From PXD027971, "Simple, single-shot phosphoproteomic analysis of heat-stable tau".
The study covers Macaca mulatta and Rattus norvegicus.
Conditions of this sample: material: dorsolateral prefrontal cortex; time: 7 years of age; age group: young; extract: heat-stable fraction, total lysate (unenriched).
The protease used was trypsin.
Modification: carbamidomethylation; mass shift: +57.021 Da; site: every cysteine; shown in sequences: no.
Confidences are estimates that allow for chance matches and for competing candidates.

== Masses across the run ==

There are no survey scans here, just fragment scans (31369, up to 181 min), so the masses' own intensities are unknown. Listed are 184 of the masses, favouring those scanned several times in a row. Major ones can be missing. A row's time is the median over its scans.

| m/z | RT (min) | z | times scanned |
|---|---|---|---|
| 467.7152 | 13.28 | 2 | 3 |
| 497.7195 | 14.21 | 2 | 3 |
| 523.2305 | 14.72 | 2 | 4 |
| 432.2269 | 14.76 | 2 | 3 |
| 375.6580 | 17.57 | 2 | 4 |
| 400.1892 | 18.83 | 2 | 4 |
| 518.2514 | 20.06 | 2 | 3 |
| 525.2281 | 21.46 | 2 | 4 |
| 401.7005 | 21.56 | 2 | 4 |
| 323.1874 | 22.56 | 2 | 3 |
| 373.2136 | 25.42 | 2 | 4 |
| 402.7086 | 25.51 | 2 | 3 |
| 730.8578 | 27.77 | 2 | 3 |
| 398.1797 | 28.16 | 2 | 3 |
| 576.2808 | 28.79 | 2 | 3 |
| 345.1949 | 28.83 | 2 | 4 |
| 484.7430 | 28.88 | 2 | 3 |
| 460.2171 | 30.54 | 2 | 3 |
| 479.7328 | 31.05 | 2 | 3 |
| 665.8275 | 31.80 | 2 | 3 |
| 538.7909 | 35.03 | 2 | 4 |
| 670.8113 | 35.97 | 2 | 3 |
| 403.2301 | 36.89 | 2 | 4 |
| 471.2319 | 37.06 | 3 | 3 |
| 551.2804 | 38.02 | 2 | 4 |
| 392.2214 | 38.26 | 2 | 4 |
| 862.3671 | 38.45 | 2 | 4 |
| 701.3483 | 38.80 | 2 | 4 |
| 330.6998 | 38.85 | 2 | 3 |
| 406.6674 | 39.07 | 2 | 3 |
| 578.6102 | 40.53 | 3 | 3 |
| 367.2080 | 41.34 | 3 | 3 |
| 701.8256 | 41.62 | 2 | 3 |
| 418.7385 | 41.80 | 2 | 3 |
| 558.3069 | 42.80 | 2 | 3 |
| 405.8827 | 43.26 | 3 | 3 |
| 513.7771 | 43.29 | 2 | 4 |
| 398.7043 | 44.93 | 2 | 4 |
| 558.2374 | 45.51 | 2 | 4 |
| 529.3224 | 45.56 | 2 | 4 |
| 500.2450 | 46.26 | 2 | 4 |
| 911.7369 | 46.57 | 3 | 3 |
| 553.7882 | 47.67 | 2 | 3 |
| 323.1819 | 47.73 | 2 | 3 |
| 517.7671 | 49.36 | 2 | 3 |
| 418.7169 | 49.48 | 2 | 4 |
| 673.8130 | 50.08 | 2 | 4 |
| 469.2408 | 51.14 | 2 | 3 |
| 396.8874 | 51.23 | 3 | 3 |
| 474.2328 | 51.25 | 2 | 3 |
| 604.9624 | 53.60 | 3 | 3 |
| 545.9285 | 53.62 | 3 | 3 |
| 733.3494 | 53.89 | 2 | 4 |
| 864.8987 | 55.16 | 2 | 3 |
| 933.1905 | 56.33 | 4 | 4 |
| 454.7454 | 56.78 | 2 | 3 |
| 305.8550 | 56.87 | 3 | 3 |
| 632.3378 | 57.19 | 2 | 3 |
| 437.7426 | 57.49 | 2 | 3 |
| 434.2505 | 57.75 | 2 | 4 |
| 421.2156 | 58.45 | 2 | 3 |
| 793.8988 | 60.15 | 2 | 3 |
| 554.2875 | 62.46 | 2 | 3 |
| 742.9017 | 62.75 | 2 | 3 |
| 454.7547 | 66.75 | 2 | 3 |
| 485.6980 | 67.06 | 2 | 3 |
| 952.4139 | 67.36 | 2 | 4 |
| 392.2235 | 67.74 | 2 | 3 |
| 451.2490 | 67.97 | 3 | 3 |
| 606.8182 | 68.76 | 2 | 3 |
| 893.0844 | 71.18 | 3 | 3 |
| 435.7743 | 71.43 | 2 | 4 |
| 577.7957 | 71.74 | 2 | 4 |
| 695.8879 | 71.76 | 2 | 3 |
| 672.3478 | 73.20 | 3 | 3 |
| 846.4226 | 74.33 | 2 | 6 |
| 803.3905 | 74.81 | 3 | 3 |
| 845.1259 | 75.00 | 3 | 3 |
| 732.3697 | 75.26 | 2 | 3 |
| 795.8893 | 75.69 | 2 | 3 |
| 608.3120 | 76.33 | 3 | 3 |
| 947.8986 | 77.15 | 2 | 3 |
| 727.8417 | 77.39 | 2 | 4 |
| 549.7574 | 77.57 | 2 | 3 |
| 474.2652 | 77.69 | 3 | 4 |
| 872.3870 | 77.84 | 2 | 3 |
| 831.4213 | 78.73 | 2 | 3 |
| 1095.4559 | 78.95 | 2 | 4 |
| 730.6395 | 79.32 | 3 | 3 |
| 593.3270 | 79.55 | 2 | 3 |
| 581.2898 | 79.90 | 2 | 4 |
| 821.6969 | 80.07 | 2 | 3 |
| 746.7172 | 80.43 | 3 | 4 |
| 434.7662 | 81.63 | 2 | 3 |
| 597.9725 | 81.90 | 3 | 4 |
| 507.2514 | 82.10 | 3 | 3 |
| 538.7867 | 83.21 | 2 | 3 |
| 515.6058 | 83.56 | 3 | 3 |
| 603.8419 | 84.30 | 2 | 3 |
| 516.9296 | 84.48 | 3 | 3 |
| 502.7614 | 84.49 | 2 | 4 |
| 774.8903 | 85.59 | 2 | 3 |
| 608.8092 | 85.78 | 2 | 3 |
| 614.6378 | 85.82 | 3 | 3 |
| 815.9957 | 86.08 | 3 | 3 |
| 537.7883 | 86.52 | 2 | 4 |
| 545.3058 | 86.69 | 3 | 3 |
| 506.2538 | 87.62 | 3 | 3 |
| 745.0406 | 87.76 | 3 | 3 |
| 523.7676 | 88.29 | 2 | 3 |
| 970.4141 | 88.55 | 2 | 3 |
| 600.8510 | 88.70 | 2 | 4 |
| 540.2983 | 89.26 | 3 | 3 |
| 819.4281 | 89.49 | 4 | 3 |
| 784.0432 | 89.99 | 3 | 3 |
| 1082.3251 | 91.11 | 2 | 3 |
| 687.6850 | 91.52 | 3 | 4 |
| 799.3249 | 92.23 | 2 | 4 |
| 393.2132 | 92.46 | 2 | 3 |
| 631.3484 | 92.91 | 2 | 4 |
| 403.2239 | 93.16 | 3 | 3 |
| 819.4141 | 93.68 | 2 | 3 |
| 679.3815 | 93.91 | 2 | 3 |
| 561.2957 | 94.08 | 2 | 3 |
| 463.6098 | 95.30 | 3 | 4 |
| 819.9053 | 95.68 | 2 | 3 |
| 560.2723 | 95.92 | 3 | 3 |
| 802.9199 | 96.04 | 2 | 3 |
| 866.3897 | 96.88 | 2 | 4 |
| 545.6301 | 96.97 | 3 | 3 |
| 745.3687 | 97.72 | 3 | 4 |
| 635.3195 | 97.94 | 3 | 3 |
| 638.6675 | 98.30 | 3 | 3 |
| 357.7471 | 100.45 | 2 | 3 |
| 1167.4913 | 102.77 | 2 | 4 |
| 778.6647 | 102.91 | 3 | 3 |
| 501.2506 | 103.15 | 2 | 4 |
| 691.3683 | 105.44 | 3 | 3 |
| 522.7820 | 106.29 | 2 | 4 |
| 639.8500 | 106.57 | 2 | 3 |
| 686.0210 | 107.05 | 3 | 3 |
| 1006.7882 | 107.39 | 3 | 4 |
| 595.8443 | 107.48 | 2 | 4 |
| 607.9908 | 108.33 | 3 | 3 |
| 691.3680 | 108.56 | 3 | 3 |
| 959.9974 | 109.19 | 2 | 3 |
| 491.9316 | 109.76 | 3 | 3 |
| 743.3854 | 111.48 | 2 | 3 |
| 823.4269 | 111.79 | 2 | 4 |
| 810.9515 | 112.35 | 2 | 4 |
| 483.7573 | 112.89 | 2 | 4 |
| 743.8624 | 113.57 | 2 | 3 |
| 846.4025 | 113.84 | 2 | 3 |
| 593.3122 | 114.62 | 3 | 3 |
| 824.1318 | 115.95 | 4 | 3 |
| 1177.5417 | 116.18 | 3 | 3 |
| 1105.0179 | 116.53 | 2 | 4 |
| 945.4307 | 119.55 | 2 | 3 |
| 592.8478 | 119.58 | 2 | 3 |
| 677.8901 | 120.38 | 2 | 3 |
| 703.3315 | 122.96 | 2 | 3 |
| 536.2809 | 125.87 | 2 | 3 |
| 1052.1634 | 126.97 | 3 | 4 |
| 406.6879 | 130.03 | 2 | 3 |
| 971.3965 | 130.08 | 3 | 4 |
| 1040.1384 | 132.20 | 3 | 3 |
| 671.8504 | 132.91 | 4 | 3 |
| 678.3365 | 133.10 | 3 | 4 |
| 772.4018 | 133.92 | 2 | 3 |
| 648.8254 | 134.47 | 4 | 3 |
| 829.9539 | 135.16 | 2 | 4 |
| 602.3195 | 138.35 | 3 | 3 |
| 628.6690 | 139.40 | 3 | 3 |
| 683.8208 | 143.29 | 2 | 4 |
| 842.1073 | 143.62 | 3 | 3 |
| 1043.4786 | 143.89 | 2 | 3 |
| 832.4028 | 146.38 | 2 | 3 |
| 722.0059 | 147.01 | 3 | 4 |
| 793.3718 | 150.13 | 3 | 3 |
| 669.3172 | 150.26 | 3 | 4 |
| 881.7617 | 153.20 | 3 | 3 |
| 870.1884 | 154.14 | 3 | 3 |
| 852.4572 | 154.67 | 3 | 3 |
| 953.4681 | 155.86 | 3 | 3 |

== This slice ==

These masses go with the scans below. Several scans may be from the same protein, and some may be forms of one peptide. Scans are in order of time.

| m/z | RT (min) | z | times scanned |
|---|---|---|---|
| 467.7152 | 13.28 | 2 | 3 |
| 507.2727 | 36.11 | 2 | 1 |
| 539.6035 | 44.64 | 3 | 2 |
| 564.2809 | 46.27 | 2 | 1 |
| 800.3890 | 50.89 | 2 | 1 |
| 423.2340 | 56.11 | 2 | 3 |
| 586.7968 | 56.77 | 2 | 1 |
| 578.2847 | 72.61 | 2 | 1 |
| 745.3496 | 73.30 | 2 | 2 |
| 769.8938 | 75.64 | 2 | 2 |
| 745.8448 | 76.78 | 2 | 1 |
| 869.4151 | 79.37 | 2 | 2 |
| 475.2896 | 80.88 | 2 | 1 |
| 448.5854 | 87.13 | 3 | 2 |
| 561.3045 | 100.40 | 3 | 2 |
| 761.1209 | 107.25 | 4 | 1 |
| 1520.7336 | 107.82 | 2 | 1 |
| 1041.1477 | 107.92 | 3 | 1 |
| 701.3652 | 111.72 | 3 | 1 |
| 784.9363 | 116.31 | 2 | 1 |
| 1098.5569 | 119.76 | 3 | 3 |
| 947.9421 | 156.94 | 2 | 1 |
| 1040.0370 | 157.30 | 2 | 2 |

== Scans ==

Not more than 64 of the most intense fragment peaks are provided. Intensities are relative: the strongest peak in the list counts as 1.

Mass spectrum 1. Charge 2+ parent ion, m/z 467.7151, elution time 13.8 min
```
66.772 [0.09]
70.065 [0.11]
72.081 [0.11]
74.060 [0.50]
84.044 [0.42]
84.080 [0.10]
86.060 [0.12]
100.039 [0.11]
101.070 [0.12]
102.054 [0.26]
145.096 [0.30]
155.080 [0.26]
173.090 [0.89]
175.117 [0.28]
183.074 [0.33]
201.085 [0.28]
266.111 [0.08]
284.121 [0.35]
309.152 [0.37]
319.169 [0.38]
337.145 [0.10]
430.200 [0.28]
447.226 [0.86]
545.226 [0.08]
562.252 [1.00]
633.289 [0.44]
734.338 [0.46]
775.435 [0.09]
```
Identified fragments:
| m/z | ion |
|---|---|
| 175.117 | y1 |
| 319.169 | y3 |
| 447.226 | y4 |
| 562.252 | y5 |
| 633.289 | y6 |
| 734.338 | y7 |
| 201.085 | b2 |
| 430.200 | y4-NH3 |
| 545.226 | y5-NH3 |
| 183.074 | b2-H2O |
| 284.121 | b3-H2O |
| 102.054 | a1 |
| 173.090 | a2 |
| 74.060 | imm T |
| 84.044 | imm E-H2O |
| 101.070 | imm Q |
Peptide call: EATADQGSR
Certainty: 99%
From: Proline rich transmembrane protein 2 (PRRT2, F6YBL7)

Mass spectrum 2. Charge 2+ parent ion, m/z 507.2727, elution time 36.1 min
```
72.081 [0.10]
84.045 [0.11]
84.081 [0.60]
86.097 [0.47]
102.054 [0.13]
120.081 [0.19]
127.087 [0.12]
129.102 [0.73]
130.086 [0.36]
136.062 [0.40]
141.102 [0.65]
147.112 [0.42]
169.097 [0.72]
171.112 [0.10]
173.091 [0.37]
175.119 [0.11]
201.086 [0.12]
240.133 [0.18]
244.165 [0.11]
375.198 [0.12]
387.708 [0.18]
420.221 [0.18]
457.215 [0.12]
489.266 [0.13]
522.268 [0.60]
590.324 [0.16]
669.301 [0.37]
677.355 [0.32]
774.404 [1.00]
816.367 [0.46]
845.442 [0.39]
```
Identified fragments:
| m/z | ion |
|---|---|
| 175.119 | y1 |
| 420.221 | y4 |
| 590.324 | y6 |
| 677.355 | y7 |
| 774.404 | y8 |
| 387.708 | y8++ |
| 845.442 | y9 |
| 169.097 | b2 |
| 240.133 | b3 |
| 141.102 | a2 |
| 72.081 | imm V |
Peptide call: APAPSAVASSR
Certainty: 99%
From: non-specific serine/threonine protein kinase (LMTK3, F6ZF93)

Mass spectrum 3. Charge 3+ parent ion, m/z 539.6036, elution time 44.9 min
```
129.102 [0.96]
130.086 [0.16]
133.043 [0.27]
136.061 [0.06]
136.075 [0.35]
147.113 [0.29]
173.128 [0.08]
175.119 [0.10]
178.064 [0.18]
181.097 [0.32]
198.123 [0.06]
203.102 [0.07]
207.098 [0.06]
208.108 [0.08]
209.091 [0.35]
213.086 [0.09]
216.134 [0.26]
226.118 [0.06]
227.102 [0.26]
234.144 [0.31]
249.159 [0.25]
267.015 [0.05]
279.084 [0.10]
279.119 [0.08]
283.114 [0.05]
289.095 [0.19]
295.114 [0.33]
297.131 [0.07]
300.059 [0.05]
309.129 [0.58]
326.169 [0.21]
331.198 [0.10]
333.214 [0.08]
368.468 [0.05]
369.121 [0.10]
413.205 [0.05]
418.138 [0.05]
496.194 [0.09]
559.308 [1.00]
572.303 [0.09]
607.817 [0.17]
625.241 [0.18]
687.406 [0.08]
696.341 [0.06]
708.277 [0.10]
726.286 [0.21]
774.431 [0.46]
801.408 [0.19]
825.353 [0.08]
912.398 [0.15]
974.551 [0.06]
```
Identified fragments:
| m/z | ion |
|---|---|
| 147.113 | y1 |
| 234.144 | y2 |
| 333.214 | y3 |
| 559.308 | y5 |
| 687.406 | y6 |
| 774.431 | y7 |
| 974.551 | y9 |
| 696.341 | y12++ |
| 226.118 | b2 |
| 129.102 | y1-H2O |
| 130.086 | y1-NH3 |
| 216.134 | y2-H2O |
| 607.817 | y11-NH3++ |
| 208.108 | b2-H2O |
| 209.091 | b2-NH3 |
| 369.121 | b3-NH3 |
| 496.194 | b4-H2O |
| 625.241 | b5-H2O |
| 726.286 | b6-H2O |
| 825.353 | b7-H2O |
| 198.123 | a2 |
| 227.102 | internal PE |
| 289.095 | internal CQ |
| 326.169 | internal PEV |
| 413.205 | internal PEVS |
| 418.138 | internal CQE |
| 133.043 | imm C(cam) |
Peptide call: QPCQETVSKPEVSK
Certainty: 99%
From: Proline rich transmembrane protein 2 (PRRT2, F6YBL7)

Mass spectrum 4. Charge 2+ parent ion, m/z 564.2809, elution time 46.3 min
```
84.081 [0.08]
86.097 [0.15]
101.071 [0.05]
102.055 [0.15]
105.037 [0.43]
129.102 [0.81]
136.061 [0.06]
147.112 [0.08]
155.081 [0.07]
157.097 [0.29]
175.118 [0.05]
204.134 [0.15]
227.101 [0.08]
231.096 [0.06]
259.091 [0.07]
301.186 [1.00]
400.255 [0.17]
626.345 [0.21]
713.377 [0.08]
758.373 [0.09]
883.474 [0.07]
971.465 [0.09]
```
Identified fragments:
| m/z | ion |
|---|---|
| 147.112 | y1 |
| 204.134 | y2 |
| 301.186 | y3 |
| 400.255 | y4 |
| 626.345 | y6 |
| 713.377 | y7 |
| 971.465 | y9 |
| 157.097 | b2 |
| 129.102 | a2 |
| 155.081 | internal PG |
| 227.101 | internal PE |
| 231.096 | internal EE-CO |
| 259.091 | internal EE |
| 84.081 | imm K-NH3 |
| 102.055 | imm E |
Peptide call: GVEESPEVPGK
Certainty: 99%
From: Proline rich transmembrane protein 2 (PRRT2, F6YBL7)

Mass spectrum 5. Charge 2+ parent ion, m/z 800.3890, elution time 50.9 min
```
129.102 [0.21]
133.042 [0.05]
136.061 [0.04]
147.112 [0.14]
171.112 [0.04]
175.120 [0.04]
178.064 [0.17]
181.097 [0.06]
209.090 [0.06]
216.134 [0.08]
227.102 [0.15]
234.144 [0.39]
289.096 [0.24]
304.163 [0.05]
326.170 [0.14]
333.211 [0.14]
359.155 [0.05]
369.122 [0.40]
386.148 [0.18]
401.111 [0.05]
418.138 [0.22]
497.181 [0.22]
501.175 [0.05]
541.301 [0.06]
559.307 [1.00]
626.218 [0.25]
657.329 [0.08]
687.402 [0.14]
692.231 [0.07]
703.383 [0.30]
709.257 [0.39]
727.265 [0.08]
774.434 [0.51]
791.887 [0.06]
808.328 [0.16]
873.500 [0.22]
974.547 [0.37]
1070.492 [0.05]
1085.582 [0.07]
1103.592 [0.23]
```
Against scan 3, this peptide measures about 17.03 Da lighter. Recurring here: that scan's y1, y2, y3, y5, y6, y7 and y9. Moved by the same mass: scan 3's b2 to 209.090.
Identified fragments:
| m/z | ion |
|---|---|
| 147.112 | y1 |
| 234.144 | y2 |
| 333.211 | y3 |
| 559.307 | y5 |
| 687.402 | y6 |
| 774.434 | y7 |
| 873.500 | y8 |
| 974.547 | y9 |
| 1103.592 | y10 |
| 209.090 | b2 |
| 369.122 | b3 |
| 497.181 | b4 |
| 626.218 | b5 |
| 727.265 | b6 |
| 129.102 | y1-H2O |
| 216.134 | y2-H2O |
| 541.301 | y5-H2O |
| 1085.582 | y10-H2O |
| 709.257 | b6-H2O |
| 808.328 | b7-H2O |
| 181.097 | a2 |
| 227.102 | internal PE |
| 289.096 | internal CQ |
| 326.170 | internal PEV |
| 359.155 | internal QET |
| 386.148 | internal PCQ |
| 418.138 | internal CQE |
| 133.042 | imm C(cam) |
Peptide call: [Gln->pyro-Glu]-QPCQETVSKPEVSK
Certainty: 99%
From: Proline rich transmembrane protein 2 (PRRT2, F6YBL7)

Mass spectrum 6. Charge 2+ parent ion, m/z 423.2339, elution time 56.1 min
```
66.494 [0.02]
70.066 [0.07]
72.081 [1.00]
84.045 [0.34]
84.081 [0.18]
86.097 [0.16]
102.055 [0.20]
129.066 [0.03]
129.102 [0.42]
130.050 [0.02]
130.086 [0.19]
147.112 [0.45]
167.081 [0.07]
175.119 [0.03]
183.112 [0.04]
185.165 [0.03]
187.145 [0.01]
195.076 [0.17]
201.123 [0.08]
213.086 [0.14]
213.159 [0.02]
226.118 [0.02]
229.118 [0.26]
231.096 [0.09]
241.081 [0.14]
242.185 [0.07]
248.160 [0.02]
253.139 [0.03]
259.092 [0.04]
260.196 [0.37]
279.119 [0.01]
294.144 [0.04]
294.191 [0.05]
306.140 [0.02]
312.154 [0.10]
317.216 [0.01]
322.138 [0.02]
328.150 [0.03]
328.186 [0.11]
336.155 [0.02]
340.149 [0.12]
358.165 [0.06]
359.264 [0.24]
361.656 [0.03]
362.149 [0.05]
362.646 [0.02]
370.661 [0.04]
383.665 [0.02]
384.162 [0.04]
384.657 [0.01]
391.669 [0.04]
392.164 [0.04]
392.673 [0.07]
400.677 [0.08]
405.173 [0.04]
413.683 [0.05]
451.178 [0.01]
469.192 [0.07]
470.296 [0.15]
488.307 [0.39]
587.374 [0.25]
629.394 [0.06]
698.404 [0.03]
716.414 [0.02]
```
Identified fragments:
| m/z | ion |
|---|---|
| 147.112 | y1 |
| 260.196 | y2 |
| 359.264 | y3 |
| 488.307 | y4 |
| 587.374 | y5 |
| 294.191 | y5++ |
| 716.414 | y6 |
| 259.092 | b2 |
| 129.102 | y1-H2O |
| 130.086 | y1-NH3 |
| 242.185 | y2-H2O |
| 470.296 | y4-H2O |
| 698.404 | y6-H2O |
| 241.081 | b2-H2O |
| 340.149 | b3-H2O |
| 469.192 | b4-H2O |
| 102.055 | a1 |
| 231.096 | a2 |
| 185.165 | internal VL-CO |
| 201.123 | internal EV-CO |
| 213.159 | internal VL |
| 229.118 | internal EV |
| 328.186 | internal VEV |
| 72.081 | imm V |
| 84.045 | imm E-H2O |
| 84.081 | imm K-NH3 |
| 86.097 | imm L/I |
Peptide call: EEVEVLK
Certainty: 99%
From: TSC22 domain family protein 1 (TSC22D1, A0A1D5RDM4) (or a close relative)

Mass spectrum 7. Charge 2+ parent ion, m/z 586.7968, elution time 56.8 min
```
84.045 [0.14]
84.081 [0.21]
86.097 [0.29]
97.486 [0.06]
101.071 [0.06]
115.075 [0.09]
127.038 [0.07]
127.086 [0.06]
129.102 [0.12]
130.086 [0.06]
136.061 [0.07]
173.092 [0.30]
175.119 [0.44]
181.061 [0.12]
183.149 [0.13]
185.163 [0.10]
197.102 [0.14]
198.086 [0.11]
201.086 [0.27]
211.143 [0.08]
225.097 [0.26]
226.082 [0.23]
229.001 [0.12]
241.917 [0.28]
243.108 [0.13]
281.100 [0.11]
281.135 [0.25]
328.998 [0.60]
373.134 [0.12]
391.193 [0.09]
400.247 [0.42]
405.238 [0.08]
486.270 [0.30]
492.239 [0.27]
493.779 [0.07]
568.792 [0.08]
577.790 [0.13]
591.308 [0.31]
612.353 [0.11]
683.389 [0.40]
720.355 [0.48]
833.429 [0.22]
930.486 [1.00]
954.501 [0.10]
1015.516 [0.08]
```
Identified fragments:
| m/z | ion |
|---|---|
| 175.119 | y1 |
| 391.193 | y3 |
| 492.239 | y4 |
| 591.308 | y5 |
| 720.355 | y6 |
| 833.429 | y7 |
| 930.486 | y8 |
| 243.108 | b2 |
| 225.097 | b2-H2O |
| 226.082 | b2-NH3 |
| 101.071 | a1 |
| 577.790 | precursor-H2O++ |
| 183.149 | internal PI-CO |
| 211.143 | internal PI |
| 84.045 | imm E-H2O |
| 86.097 | imm L/I |
Peptide call: QNPIEVTSER
Certainty: 99%
From: TSC22 domain family protein 1 (TSC22D1, A0A1D5RDM4)

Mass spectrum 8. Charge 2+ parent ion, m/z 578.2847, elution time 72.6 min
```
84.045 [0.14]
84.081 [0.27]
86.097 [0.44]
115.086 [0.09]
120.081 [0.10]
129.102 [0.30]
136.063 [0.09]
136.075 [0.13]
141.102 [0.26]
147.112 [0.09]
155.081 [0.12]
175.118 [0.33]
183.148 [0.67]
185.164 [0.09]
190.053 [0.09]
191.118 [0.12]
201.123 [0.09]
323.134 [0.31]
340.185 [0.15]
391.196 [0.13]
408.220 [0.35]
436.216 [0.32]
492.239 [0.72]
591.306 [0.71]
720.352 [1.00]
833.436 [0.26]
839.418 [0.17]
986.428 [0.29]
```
Relative to scan 7, the neutral mass is about 17.02 Da lighter. Recurring here: that scan's y1, y3, y4, y5, y6 and y7.
Identified fragments:
| m/z | ion |
|---|---|
| 175.118 | y1 |
| 391.196 | y3 |
| 492.239 | y4 |
| 591.306 | y5 |
| 720.352 | y6 |
| 833.436 | y7 |
| 323.134 | b3 |
| 436.216 | b4 |
| 408.220 | y7-H2O++ |
| 84.045 | a1 |
| 201.123 | internal VT |
| 340.185 | internal PIE |
| 86.097 | imm L/I |
Peptide call: [Gln->pyro-Glu]-QNPIEVTSER
Certainty: 99%
From: TSC22 domain family protein 1 (TSC22D1, A0A1D5RDM4)

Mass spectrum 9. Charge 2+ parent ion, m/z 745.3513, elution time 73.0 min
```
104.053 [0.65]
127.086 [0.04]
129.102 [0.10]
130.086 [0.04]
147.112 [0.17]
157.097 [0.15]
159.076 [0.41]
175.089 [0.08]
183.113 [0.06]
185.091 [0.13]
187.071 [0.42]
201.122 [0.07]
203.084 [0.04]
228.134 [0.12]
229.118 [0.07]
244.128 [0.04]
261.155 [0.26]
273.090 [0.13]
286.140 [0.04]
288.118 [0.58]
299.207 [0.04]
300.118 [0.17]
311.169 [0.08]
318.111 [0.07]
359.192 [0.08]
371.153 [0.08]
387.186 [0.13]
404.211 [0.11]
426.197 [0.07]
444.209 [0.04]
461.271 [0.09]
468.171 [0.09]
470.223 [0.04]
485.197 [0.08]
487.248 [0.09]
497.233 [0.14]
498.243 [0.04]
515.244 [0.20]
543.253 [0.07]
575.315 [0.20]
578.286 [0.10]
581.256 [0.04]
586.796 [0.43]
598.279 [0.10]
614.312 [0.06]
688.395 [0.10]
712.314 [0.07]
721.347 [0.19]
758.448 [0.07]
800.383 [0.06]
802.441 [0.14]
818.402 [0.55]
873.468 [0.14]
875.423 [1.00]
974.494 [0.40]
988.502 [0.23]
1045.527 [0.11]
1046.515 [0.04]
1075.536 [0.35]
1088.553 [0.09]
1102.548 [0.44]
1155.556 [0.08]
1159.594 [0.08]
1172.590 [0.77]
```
Identified fragments:
| m/z | ion |
|---|---|
| 147.112 | y1 |
| 261.155 | y2 |
| 461.271 | y4 |
| 575.315 | y5 |
| 688.395 | y6 |
| 802.441 | y7 |
| 873.468 | y8 |
| 988.502 | y9 |
| 1075.536 | y10 |
| 1172.590 | y11 |
| 586.796 | y11++ |
| 187.071 | b2 |
| 318.111 | b3 |
| 129.102 | y1-H2O |
| 130.086 | y1-NH3 |
| 244.128 | y2-NH3 |
| 1155.556 | y11-NH3 |
| 578.286 | y11-NH3++ |
| 159.076 | a2 |
| 157.097 | internal PS-CO |
| 175.089 | internal AM-CO |
| 183.113 | internal SI-H2O |
| 185.091 | internal PS |
| 201.122 | internal SI |
| 203.084 | internal AM |
| 228.134 | internal NL |
| 300.118 | internal PSD |
| 371.153 | internal PSDA |
| 485.197 | internal PSDAN |
| 598.279 | internal PSDANL |
| 104.053 | imm M |
Peptide call: DAMPSDANLNSINK
Certainty: 99%
From: Protein phosphatase 3 catalytic subunit alpha (Ppp3ca, P63329, Rattus norvegicus)

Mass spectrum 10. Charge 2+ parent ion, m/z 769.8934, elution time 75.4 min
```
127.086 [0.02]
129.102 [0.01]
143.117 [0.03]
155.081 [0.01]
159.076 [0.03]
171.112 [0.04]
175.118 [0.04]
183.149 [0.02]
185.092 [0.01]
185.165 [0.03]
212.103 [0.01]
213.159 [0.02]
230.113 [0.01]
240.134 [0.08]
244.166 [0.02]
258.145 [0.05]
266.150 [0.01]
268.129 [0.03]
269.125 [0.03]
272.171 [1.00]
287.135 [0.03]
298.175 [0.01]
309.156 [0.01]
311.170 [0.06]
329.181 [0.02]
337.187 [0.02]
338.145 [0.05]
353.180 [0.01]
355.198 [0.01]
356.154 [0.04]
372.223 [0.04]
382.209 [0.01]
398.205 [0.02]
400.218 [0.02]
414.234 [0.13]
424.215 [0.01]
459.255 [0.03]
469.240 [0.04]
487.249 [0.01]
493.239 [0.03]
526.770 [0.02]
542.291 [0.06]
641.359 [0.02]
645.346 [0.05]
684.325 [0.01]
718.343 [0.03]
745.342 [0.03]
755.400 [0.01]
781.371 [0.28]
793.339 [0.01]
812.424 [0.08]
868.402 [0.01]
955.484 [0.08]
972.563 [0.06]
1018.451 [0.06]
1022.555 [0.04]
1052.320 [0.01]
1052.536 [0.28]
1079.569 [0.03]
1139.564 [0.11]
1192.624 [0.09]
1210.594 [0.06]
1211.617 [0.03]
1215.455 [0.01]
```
Identified fragments:
| m/z | ion |
|---|---|
| 175.118 | y1 |
| 272.171 | y2 |
| 745.342 | y7 |
| 955.484 | y9 |
| 1052.536 | y10 |
| 526.770 | y10++ |
| 1139.564 | y11 |
| 1210.594 | y12 |
| 171.112 | b2 |
| 258.145 | b3 |
| 329.181 | b4 |
| 400.218 | b5 |
| 487.249 | b6 |
| 240.134 | b3-H2O |
| 311.170 | b4-H2O |
| 382.209 | b5-H2O |
| 469.240 | b6-H2O |
| 143.117 | a2 |
| 372.223 | a5 |
| 459.255 | a6 |
| 159.076 | internal SA |
| 185.092 | internal SP |
| 212.103 | internal SAA-H2O |
| 230.113 | internal SAA |
| 353.180 | internal ASPP |
Peptide call: GLSAASPPLAETGDPR
Certainty: 99%
From: Proprotein convertase subtilisin/kexin type 1 inhibitor (PCSK1N, F7G8B6)

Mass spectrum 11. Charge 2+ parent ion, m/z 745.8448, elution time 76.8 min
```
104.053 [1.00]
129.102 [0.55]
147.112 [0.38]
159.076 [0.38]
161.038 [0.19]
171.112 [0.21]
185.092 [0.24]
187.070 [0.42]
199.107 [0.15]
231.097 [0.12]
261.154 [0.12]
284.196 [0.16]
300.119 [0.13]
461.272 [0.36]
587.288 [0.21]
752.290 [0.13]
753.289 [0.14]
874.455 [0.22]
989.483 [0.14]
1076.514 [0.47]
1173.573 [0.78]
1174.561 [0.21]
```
Relative to scan 9, this peptide measures about 0.99 Da heavier. The peaks in common include scan 9's b2, y1, y2 and y4. Moved by the same mass, divided by the ion's charge: scan 9's y8 to 874.455, y9 to 989.483, y10 to 1076.514, y11 to 1173.573, y11++ to 587.288.
Identified fragments:
| m/z | ion |
|---|---|
| 147.112 | y1 |
| 261.154 | y2 |
| 461.272 | y4 |
| 874.455 | y8 |
| 989.483 | y9 |
| 1076.514 | y10 |
| 1173.573 | y11 |
| 587.288 | y11++ |
| 187.070 | b2 |
| 129.102 | y1-H2O |
| 159.076 | a2 |
| 185.092 | internal PS |
| 300.119 | internal PSD |
| 104.053 | imm M |
Peptide call: DAMPSDANLN[Deamidated]SINK
Certainty: 70%
Other candidates: DAMPSDAN[Deamidated]LNSINK - 25%
The fragments leave the site open.
From: Protein phosphatase 3 catalytic subunit alpha (Ppp3ca, P63329, Rattus norvegicus)

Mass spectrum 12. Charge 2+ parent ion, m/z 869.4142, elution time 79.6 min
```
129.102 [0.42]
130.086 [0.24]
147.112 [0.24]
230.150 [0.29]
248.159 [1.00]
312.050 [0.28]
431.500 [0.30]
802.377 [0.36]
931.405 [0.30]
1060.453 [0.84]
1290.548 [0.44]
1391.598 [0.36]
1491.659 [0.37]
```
Identified fragments:
| m/z | ion |
|---|---|
| 147.112 | y1 |
| 248.159 | y2 |
| 802.377 | b6 |
| 931.405 | b7 |
| 1060.453 | b8 |
| 1290.548 | b10 |
| 1391.598 | b11 |
| 129.102 | y1-H2O |
| 130.086 | y1-NH3 |
| 230.150 | y2-H2O |
Peptide call: [Gln->pyro-Glu]-QERYEIEETETVTK
Certainty: 99%
From: Caldesmon 1 (CALD1, F7H4L5)

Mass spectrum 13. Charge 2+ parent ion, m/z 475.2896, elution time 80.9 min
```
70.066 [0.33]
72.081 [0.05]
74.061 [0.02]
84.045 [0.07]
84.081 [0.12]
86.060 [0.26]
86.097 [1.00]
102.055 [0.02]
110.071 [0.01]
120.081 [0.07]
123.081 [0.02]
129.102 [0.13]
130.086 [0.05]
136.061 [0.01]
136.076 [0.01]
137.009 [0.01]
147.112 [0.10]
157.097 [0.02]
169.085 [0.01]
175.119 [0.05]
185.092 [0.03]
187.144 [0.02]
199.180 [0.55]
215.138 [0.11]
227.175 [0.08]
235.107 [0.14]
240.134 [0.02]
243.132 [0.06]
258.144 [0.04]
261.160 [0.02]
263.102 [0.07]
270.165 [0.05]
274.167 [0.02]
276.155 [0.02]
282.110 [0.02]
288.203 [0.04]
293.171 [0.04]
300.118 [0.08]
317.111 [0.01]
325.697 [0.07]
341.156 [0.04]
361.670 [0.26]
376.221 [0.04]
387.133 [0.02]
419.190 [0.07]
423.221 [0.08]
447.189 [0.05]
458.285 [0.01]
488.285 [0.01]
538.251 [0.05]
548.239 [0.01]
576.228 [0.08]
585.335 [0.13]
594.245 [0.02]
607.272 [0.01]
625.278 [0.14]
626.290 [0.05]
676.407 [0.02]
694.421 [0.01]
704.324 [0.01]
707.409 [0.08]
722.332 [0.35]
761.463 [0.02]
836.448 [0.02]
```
Identified fragments: no assignments
Peptide call: not identified

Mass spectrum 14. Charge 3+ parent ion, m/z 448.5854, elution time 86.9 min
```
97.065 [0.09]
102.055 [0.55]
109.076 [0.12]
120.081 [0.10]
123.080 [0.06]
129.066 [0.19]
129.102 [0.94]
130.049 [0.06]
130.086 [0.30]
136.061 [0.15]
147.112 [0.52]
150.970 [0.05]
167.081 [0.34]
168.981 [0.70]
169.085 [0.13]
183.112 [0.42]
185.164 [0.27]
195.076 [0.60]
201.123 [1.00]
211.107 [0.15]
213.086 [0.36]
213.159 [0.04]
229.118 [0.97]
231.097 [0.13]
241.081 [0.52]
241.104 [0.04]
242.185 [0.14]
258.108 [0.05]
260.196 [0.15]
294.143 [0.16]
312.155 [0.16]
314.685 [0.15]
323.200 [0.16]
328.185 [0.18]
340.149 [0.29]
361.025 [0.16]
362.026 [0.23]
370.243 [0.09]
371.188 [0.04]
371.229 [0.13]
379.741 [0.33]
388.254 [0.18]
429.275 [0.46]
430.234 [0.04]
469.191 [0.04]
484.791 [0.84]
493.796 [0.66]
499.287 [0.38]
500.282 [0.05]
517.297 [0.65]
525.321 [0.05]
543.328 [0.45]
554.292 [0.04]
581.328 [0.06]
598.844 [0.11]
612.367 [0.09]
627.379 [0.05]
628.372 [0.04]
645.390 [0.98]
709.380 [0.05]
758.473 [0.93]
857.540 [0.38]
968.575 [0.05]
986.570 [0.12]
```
Compared with scan 6, this peptide measures about 498.28 Da heavier. Recurring here: that scan's y1 and y2. Shifted by that mass, divided by the ion's charge: scan 6's y3 to 857.540 (y7 here), y5++ to 543.328 (y9++ here).
Identified fragments:
| m/z | ion |
|---|---|
| 147.112 | y1 |
| 260.196 | y2 |
| 388.254 | y3 |
| 517.297 | y4 |
| 645.390 | y5 |
| 323.200 | y5++ |
| 758.473 | y6 |
| 379.741 | y6++ |
| 857.540 | y7 |
| 429.275 | y7++ |
| 493.796 | y8++ |
| 543.328 | y9++ |
| 129.102 | y1-H2O |
| 130.086 | y1-NH3 |
| 242.185 | y2-H2O |
| 370.243 | y3-H2O |
| 371.229 | y3-NH3 |
| 499.287 | y4-H2O |
| 627.379 | y5-H2O |
| 314.685 | y5-NH3++ |
| 968.575 | y8-H2O |
| 484.791 | y8-H2O++ |
| 598.844 | y10-H2O++ |
| 241.081 | b2-H2O |
| 340.149 | b3-H2O |
| 469.191 | b4-H2O |
| 102.055 | a1 |
| 231.097 | a2 |
| 185.164 | internal VL-CO |
| 201.123 | internal EV-CO |
| 211.107 | internal EV-H2O |
| 213.159 | internal VL |
| 229.118 | internal EV |
| 258.108 | internal EQ |
| 328.185 | internal VEV |
Peptide call: EEVEVLKEQIK
Certainty: 99%
From: TSC22 domain family protein 1 (TSC22D1, A0A1D5RDM4)

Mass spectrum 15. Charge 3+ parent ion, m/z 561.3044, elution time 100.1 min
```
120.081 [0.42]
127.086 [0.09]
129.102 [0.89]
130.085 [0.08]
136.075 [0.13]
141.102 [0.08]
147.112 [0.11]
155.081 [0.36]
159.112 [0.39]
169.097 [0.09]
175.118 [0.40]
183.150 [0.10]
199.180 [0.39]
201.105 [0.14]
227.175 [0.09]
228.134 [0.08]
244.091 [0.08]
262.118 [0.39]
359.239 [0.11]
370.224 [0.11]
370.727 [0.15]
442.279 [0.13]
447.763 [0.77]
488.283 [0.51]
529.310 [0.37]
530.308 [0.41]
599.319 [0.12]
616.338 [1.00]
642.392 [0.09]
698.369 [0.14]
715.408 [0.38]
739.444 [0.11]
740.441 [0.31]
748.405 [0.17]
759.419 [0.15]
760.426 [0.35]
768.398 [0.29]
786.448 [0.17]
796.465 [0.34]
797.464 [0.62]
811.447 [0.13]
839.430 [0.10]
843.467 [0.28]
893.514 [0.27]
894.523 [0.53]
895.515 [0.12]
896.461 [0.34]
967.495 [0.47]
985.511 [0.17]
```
Identified fragments:
| m/z | ion |
|---|---|
| 175.118 | y1 |
| 359.239 | y3 |
| 488.283 | y4 |
| 616.338 | y5 |
| 715.408 | y6 |
| 786.448 | y7 |
| 843.467 | y8 |
| 748.405 | y15++ |
| 768.398 | b8 |
| 839.430 | b9 |
| 896.461 | b10 |
| 967.495 | b11 |
| 599.319 | y5-NH3 |
| 169.097 | b2-H2O |
| 159.112 | a2 |
| 228.134 | internal GAV |
Peptide call: SVPRGEAAAGAVQELAR
Certainty: 99%
From: Proprotein convertase subtilisin/kexin type 1 inhibitor (PCSK1N, F7G8B6)
Probably mixed in: LIPGPLSPVAR/2 at m/z 560.35, with b2 227.175, y4 442.279, y5 529.310, y6 642.392, y7 739.444, y8 796.465, y9 893.514

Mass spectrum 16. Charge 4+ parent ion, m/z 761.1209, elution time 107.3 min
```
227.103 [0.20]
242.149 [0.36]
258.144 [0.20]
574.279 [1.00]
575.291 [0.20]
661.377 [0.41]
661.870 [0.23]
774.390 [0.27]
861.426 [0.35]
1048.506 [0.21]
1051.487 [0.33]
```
Identified fragments:
| m/z | ion |
|---|---|
| 574.279 | y6 |
| 774.390 | y8 |
| 861.426 | y9 |
| 242.149 | b3 |
| 227.103 | internal PE |
Peptide call: AGLAPETPETPAGASETAQATDLSLSPGGESK isolated at M+1
Certainty: 60%
Other candidates: other - 40%
From: Proline rich transmembrane protein 2 (PRRT2, F6YBL7), if the peptide is right

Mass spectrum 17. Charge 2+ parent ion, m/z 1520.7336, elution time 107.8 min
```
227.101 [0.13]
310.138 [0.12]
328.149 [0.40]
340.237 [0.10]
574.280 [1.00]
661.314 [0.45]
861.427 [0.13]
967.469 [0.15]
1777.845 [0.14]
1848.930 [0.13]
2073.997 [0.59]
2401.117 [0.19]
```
Identified fragments:
| m/z | ion |
|---|---|
| 574.280 | y6 |
| 661.314 | y7 |
| 861.427 | y9 |
| 1777.845 | y18 |
| 2073.997 | y22 |
| 2401.117 | y25 |
| 967.469 | b10 |
| 227.101 | internal PE |
| 310.138 | internal PET-H2O |
| 328.149 | internal PET |
Peptide call: AGLAPETPETPAGASETAQATDLSLSPGGESK
Certainty: 60%
Other candidates: other - 40%
From: Proline rich transmembrane protein 2 (PRRT2, F6YBL7), if the peptide is right

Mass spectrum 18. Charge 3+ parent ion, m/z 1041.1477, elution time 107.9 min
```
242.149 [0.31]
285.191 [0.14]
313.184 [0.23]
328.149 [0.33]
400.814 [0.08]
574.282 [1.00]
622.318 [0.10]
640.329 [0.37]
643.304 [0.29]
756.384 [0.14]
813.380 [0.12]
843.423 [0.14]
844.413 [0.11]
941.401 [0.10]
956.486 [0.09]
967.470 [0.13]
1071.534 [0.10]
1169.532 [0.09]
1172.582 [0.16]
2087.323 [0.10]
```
Identified fragments:
| m/z | ion |
|---|---|
| 574.282 | y6 |
| 941.401 | y9 |
| 242.149 | b3 |
| 313.184 | b4 |
| 640.329 | b7 |
| 967.470 | b10 |
| 643.304 | y7-H3PO4 |
| 756.384 | y8-H3PO4 |
| 843.423 | y9-H3PO4 |
| 1071.534 | y11-H3PO4 |
| 1172.582 | y12-H3PO4 |
| 622.318 | b7-H2O |
| 285.191 | a4 |
| 328.149 | internal PET |
Peptide call: AGLAPETPETPAGASETAQATDLSLS[Phospho]PGGESK isolated at M+1
Certainty: 90%
From: Proline rich transmembrane protein 2 (PRRT2, F6YBL7)

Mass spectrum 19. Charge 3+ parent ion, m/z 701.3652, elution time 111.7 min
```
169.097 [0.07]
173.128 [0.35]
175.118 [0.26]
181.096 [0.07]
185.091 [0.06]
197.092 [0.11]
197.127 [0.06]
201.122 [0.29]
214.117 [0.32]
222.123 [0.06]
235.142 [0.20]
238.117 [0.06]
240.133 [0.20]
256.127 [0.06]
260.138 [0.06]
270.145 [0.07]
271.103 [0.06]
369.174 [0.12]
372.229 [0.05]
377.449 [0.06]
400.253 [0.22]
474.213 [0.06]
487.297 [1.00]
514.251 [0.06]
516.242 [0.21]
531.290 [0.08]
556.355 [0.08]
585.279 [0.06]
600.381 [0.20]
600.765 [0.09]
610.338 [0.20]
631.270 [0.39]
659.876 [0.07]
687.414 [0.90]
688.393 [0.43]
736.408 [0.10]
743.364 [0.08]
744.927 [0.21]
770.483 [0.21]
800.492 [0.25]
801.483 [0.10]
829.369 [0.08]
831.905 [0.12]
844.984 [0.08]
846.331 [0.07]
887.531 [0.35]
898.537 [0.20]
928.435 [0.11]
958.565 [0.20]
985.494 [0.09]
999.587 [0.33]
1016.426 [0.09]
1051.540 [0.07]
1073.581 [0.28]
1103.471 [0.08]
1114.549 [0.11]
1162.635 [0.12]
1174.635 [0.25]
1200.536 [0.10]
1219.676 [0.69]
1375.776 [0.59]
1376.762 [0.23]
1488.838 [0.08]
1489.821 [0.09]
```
Identified fragments:
| m/z | ion |
|---|---|
| 175.118 | y1 |
| 487.297 | y4 |
| 600.381 | y5 |
| 687.414 | y6 |
| 800.492 | y7 |
| 887.531 | y8 |
| 958.565 | y9 |
| 1073.581 | y10 |
| 1174.635 | y11 |
| 736.408 | y14++ |
| 240.133 | b2 |
| 369.174 | b3 |
| 185.091 | b3++ |
| 516.242 | b4 |
| 631.270 | b5 |
| 829.369 | b7 |
| 928.435 | b8 |
| 372.229 | y3-H2O |
| 222.123 | b2-H2O |
| 1051.540 | precursor++ |
| 173.128 | internal TV-CO |
| 201.122 | internal TV |
| 514.251 | internal PTVTD |
Peptide call: [Gln->pyro-Glu]-QKEFDPTVTDASLSLPSKR
Certainty: 99%
From: Caldesmon 1 (CALD1, F7H4L5)
Probably mixed in: VNNSSLIGVGYTQTLRPGVK/3 at m/z 701.72, with b2 214.117, y4 400.253, y5 556.355, y7 770.483, y8 898.537, y9 999.587, y11 1219.676, y14 1488.838

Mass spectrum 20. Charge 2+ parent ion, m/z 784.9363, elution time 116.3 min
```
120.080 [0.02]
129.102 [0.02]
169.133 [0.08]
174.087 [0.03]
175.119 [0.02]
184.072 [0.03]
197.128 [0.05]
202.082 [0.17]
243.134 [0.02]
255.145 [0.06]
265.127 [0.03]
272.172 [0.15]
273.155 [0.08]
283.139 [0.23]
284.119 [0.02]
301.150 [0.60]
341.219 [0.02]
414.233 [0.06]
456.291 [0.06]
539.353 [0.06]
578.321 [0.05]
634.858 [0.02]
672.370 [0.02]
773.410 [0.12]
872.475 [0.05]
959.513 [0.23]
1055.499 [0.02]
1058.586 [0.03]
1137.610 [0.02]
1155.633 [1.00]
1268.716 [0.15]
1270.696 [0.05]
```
Identified fragments:
| m/z | ion |
|---|---|
| 175.119 | y1 |
| 272.172 | y2 |
| 456.291 | y4 |
| 672.370 | y6 |
| 773.410 | y7 |
| 872.475 | y8 |
| 959.513 | y9 |
| 1058.586 | y10 |
| 1155.633 | y11 |
| 578.321 | y11++ |
| 1268.716 | y12 |
| 634.858 | y12++ |
| 202.082 | b2 |
| 301.150 | b3 |
| 414.233 | b4 |
| 255.145 | y2-NH3 |
| 184.072 | b2-H2O |
| 283.139 | b3-H2O |
| 174.087 | a2 |
| 273.155 | a3 |
| 169.133 | internal PV-CO |
| 197.128 | internal PV |
Peptide call: NSVLPVSVTSEALPR
Certainty: 99%
From: LIM domain only protein 7 isoform 2 (LMO7, H9FUD1)

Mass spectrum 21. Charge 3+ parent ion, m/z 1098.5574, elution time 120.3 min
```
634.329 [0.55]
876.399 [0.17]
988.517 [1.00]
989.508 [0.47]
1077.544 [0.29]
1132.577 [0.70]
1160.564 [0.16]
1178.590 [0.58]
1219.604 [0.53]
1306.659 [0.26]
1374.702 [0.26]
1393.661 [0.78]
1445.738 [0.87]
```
Identified fragments:
| m/z | ion |
|---|---|
| 634.329 | y5 |
| 988.517 | y9 |
| 1132.577 | y11 |
| 1219.604 | y12 |
| 1393.661 | y14 |
| 1077.544 | b11 |
| 1178.590 | b12 |
| 1374.702 | b14 |
| 1445.738 | b15 |
| 1160.564 | b12-H2O |
Peptide call: KLSTTGSSDSITPVAPTSAVSSSGSPASVMTNIR
Certainty: 90%
From: TSC22 domain family protein 1 (TSC22D1, A0A1D5RDM4)

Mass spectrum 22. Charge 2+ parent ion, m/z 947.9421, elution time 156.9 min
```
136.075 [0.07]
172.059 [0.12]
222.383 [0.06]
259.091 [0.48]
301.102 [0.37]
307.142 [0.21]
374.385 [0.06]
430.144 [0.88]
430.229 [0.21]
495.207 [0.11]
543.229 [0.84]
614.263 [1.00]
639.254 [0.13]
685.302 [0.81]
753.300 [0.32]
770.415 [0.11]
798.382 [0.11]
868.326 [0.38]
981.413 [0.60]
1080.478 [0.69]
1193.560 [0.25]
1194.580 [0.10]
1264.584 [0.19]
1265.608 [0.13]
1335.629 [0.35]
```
Identified fragments: no assignments
Peptide call: unidentified

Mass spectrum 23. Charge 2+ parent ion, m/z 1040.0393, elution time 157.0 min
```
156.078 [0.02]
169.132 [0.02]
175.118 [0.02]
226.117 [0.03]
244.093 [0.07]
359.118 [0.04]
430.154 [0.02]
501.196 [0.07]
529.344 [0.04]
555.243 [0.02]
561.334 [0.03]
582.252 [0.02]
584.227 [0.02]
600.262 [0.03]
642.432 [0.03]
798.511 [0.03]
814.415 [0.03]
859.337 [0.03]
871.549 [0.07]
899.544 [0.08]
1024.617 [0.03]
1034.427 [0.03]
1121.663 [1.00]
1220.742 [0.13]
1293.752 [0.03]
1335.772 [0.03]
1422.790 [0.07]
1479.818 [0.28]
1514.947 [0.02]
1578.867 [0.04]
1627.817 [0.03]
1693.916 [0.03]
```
Identified fragments:
| m/z | ion |
|---|---|
| 175.118 | y1 |
| 529.344 | y5 |
| 642.432 | y6 |
| 798.511 | y8 |
| 1024.617 | y10 |
| 1121.663 | y11 |
| 561.334 | y11++ |
| 1220.742 | y12 |
| 1335.772 | y13 |
| 1422.790 | y14 |
| 1479.818 | y15 |
| 1578.867 | y16 |
| 1693.916 | y17 |
| 501.196 | b5 |
| 600.262 | b6 |
| 859.337 | b9 |
| 582.252 | b6-H2O |
| 244.093 | internal DQ |
| 359.118 | internal DQD |
| 430.154 | internal ADQD |
Peptide call: AADQDVGSDVPPEGVLGALLR
Certainty: 99%
From: Proprotein convertase subtilisin/kexin type 1 inhibitor (PCSK1N, F7G8B6)

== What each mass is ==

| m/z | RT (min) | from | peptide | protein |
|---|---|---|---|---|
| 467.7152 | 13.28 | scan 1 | EATADQGSR | PRRT2 |
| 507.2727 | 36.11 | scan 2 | APAPSAVASSR | LMTK3 |
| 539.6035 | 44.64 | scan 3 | QPCQETVSKPEVSK | PRRT2 |
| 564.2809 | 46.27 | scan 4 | GVEESPEVPGK | PRRT2 |
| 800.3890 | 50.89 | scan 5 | [Gln->pyro-Glu]-QPCQETVSKPEVSK | PRRT2 |
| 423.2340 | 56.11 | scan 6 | EEVEVLK | TSC22D1 (or a close relative) |
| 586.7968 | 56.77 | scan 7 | QNPIEVTSER | TSC22D1 |
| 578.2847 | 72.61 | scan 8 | [Gln->pyro-Glu]-QNPIEVTSER | TSC22D1 |
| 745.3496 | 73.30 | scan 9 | DAMPSDANLNSINK | Ppp3ca |
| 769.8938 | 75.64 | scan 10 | GLSAASPPLAETGDPR | PCSK1N |
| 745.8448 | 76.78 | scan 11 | DAMPSDANLN[Deamidated]SINK (site uncertain) | Ppp3ca |
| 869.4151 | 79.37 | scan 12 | [Gln->pyro-Glu]-QERYEIEETETVTK | CALD1 |
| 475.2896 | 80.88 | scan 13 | unknown | - |
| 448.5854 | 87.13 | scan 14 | EEVEVLKEQIK | TSC22D1 |
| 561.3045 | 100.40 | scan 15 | SVPRGEAAAGAVQELAR | PCSK1N |
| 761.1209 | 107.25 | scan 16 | AGLAPETPETPAGASETAQATDLSLSPGGESK isolated at M+1 (uncertain) | PRRT2, if the peptide is right |
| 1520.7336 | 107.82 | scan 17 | AGLAPETPETPAGASETAQATDLSLSPGGESK (uncertain) | PRRT2, if the peptide is right |
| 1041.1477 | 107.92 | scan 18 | AGLAPETPETPAGASETAQATDLSLS[Phospho]PGGESK isolated at M+1 | PRRT2 |
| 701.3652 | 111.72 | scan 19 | [Gln->pyro-Glu]-QKEFDPTVTDASLSLPSKR | CALD1 |
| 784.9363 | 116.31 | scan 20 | NSVLPVSVTSEALPR | LMO7 |
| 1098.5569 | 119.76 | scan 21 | KLSTTGSSDSITPVAPTSAVSSSGSPASVMTNIR | TSC22D1 |
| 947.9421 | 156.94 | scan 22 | unknown | - |
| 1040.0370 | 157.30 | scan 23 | AADQDVGSDVPPEGVLGALLR | PCSK1N |

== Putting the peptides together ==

- Scans 1, 3, 4, 5 and 18: 4 peptides of Proline rich transmembrane protein 2 (PRRT2, F6YBL7). These scans cover residues 13-23, 65-96 and 103-125 of its 340 residues. Scans 16 and 17 may belong here too.
- Scans 6, 7, 8, 14 and 21: 4 peptides of TSC22 domain family protein 1 (TSC22D1, A0A1D5RDM4). These scans cover residues 261-294, 451-460 and 994-1004 of its 1066 residues. 1 of the peptides could also come from a close relative.
- Scans 10, 15 and 23: 3 peptides of Proprotein convertase subtilisin/kexin type 1 inhibitor (PCSK1N, F7G8B6). These scans cover residues 42-57, 62-78 and 222-242 of its 261 residues.
- Scans 12 and 19: 2 peptides of Caldesmon 1 (CALD1, F7H4L5). These scans cover residues 118-136 and 157-170 of its 807 residues.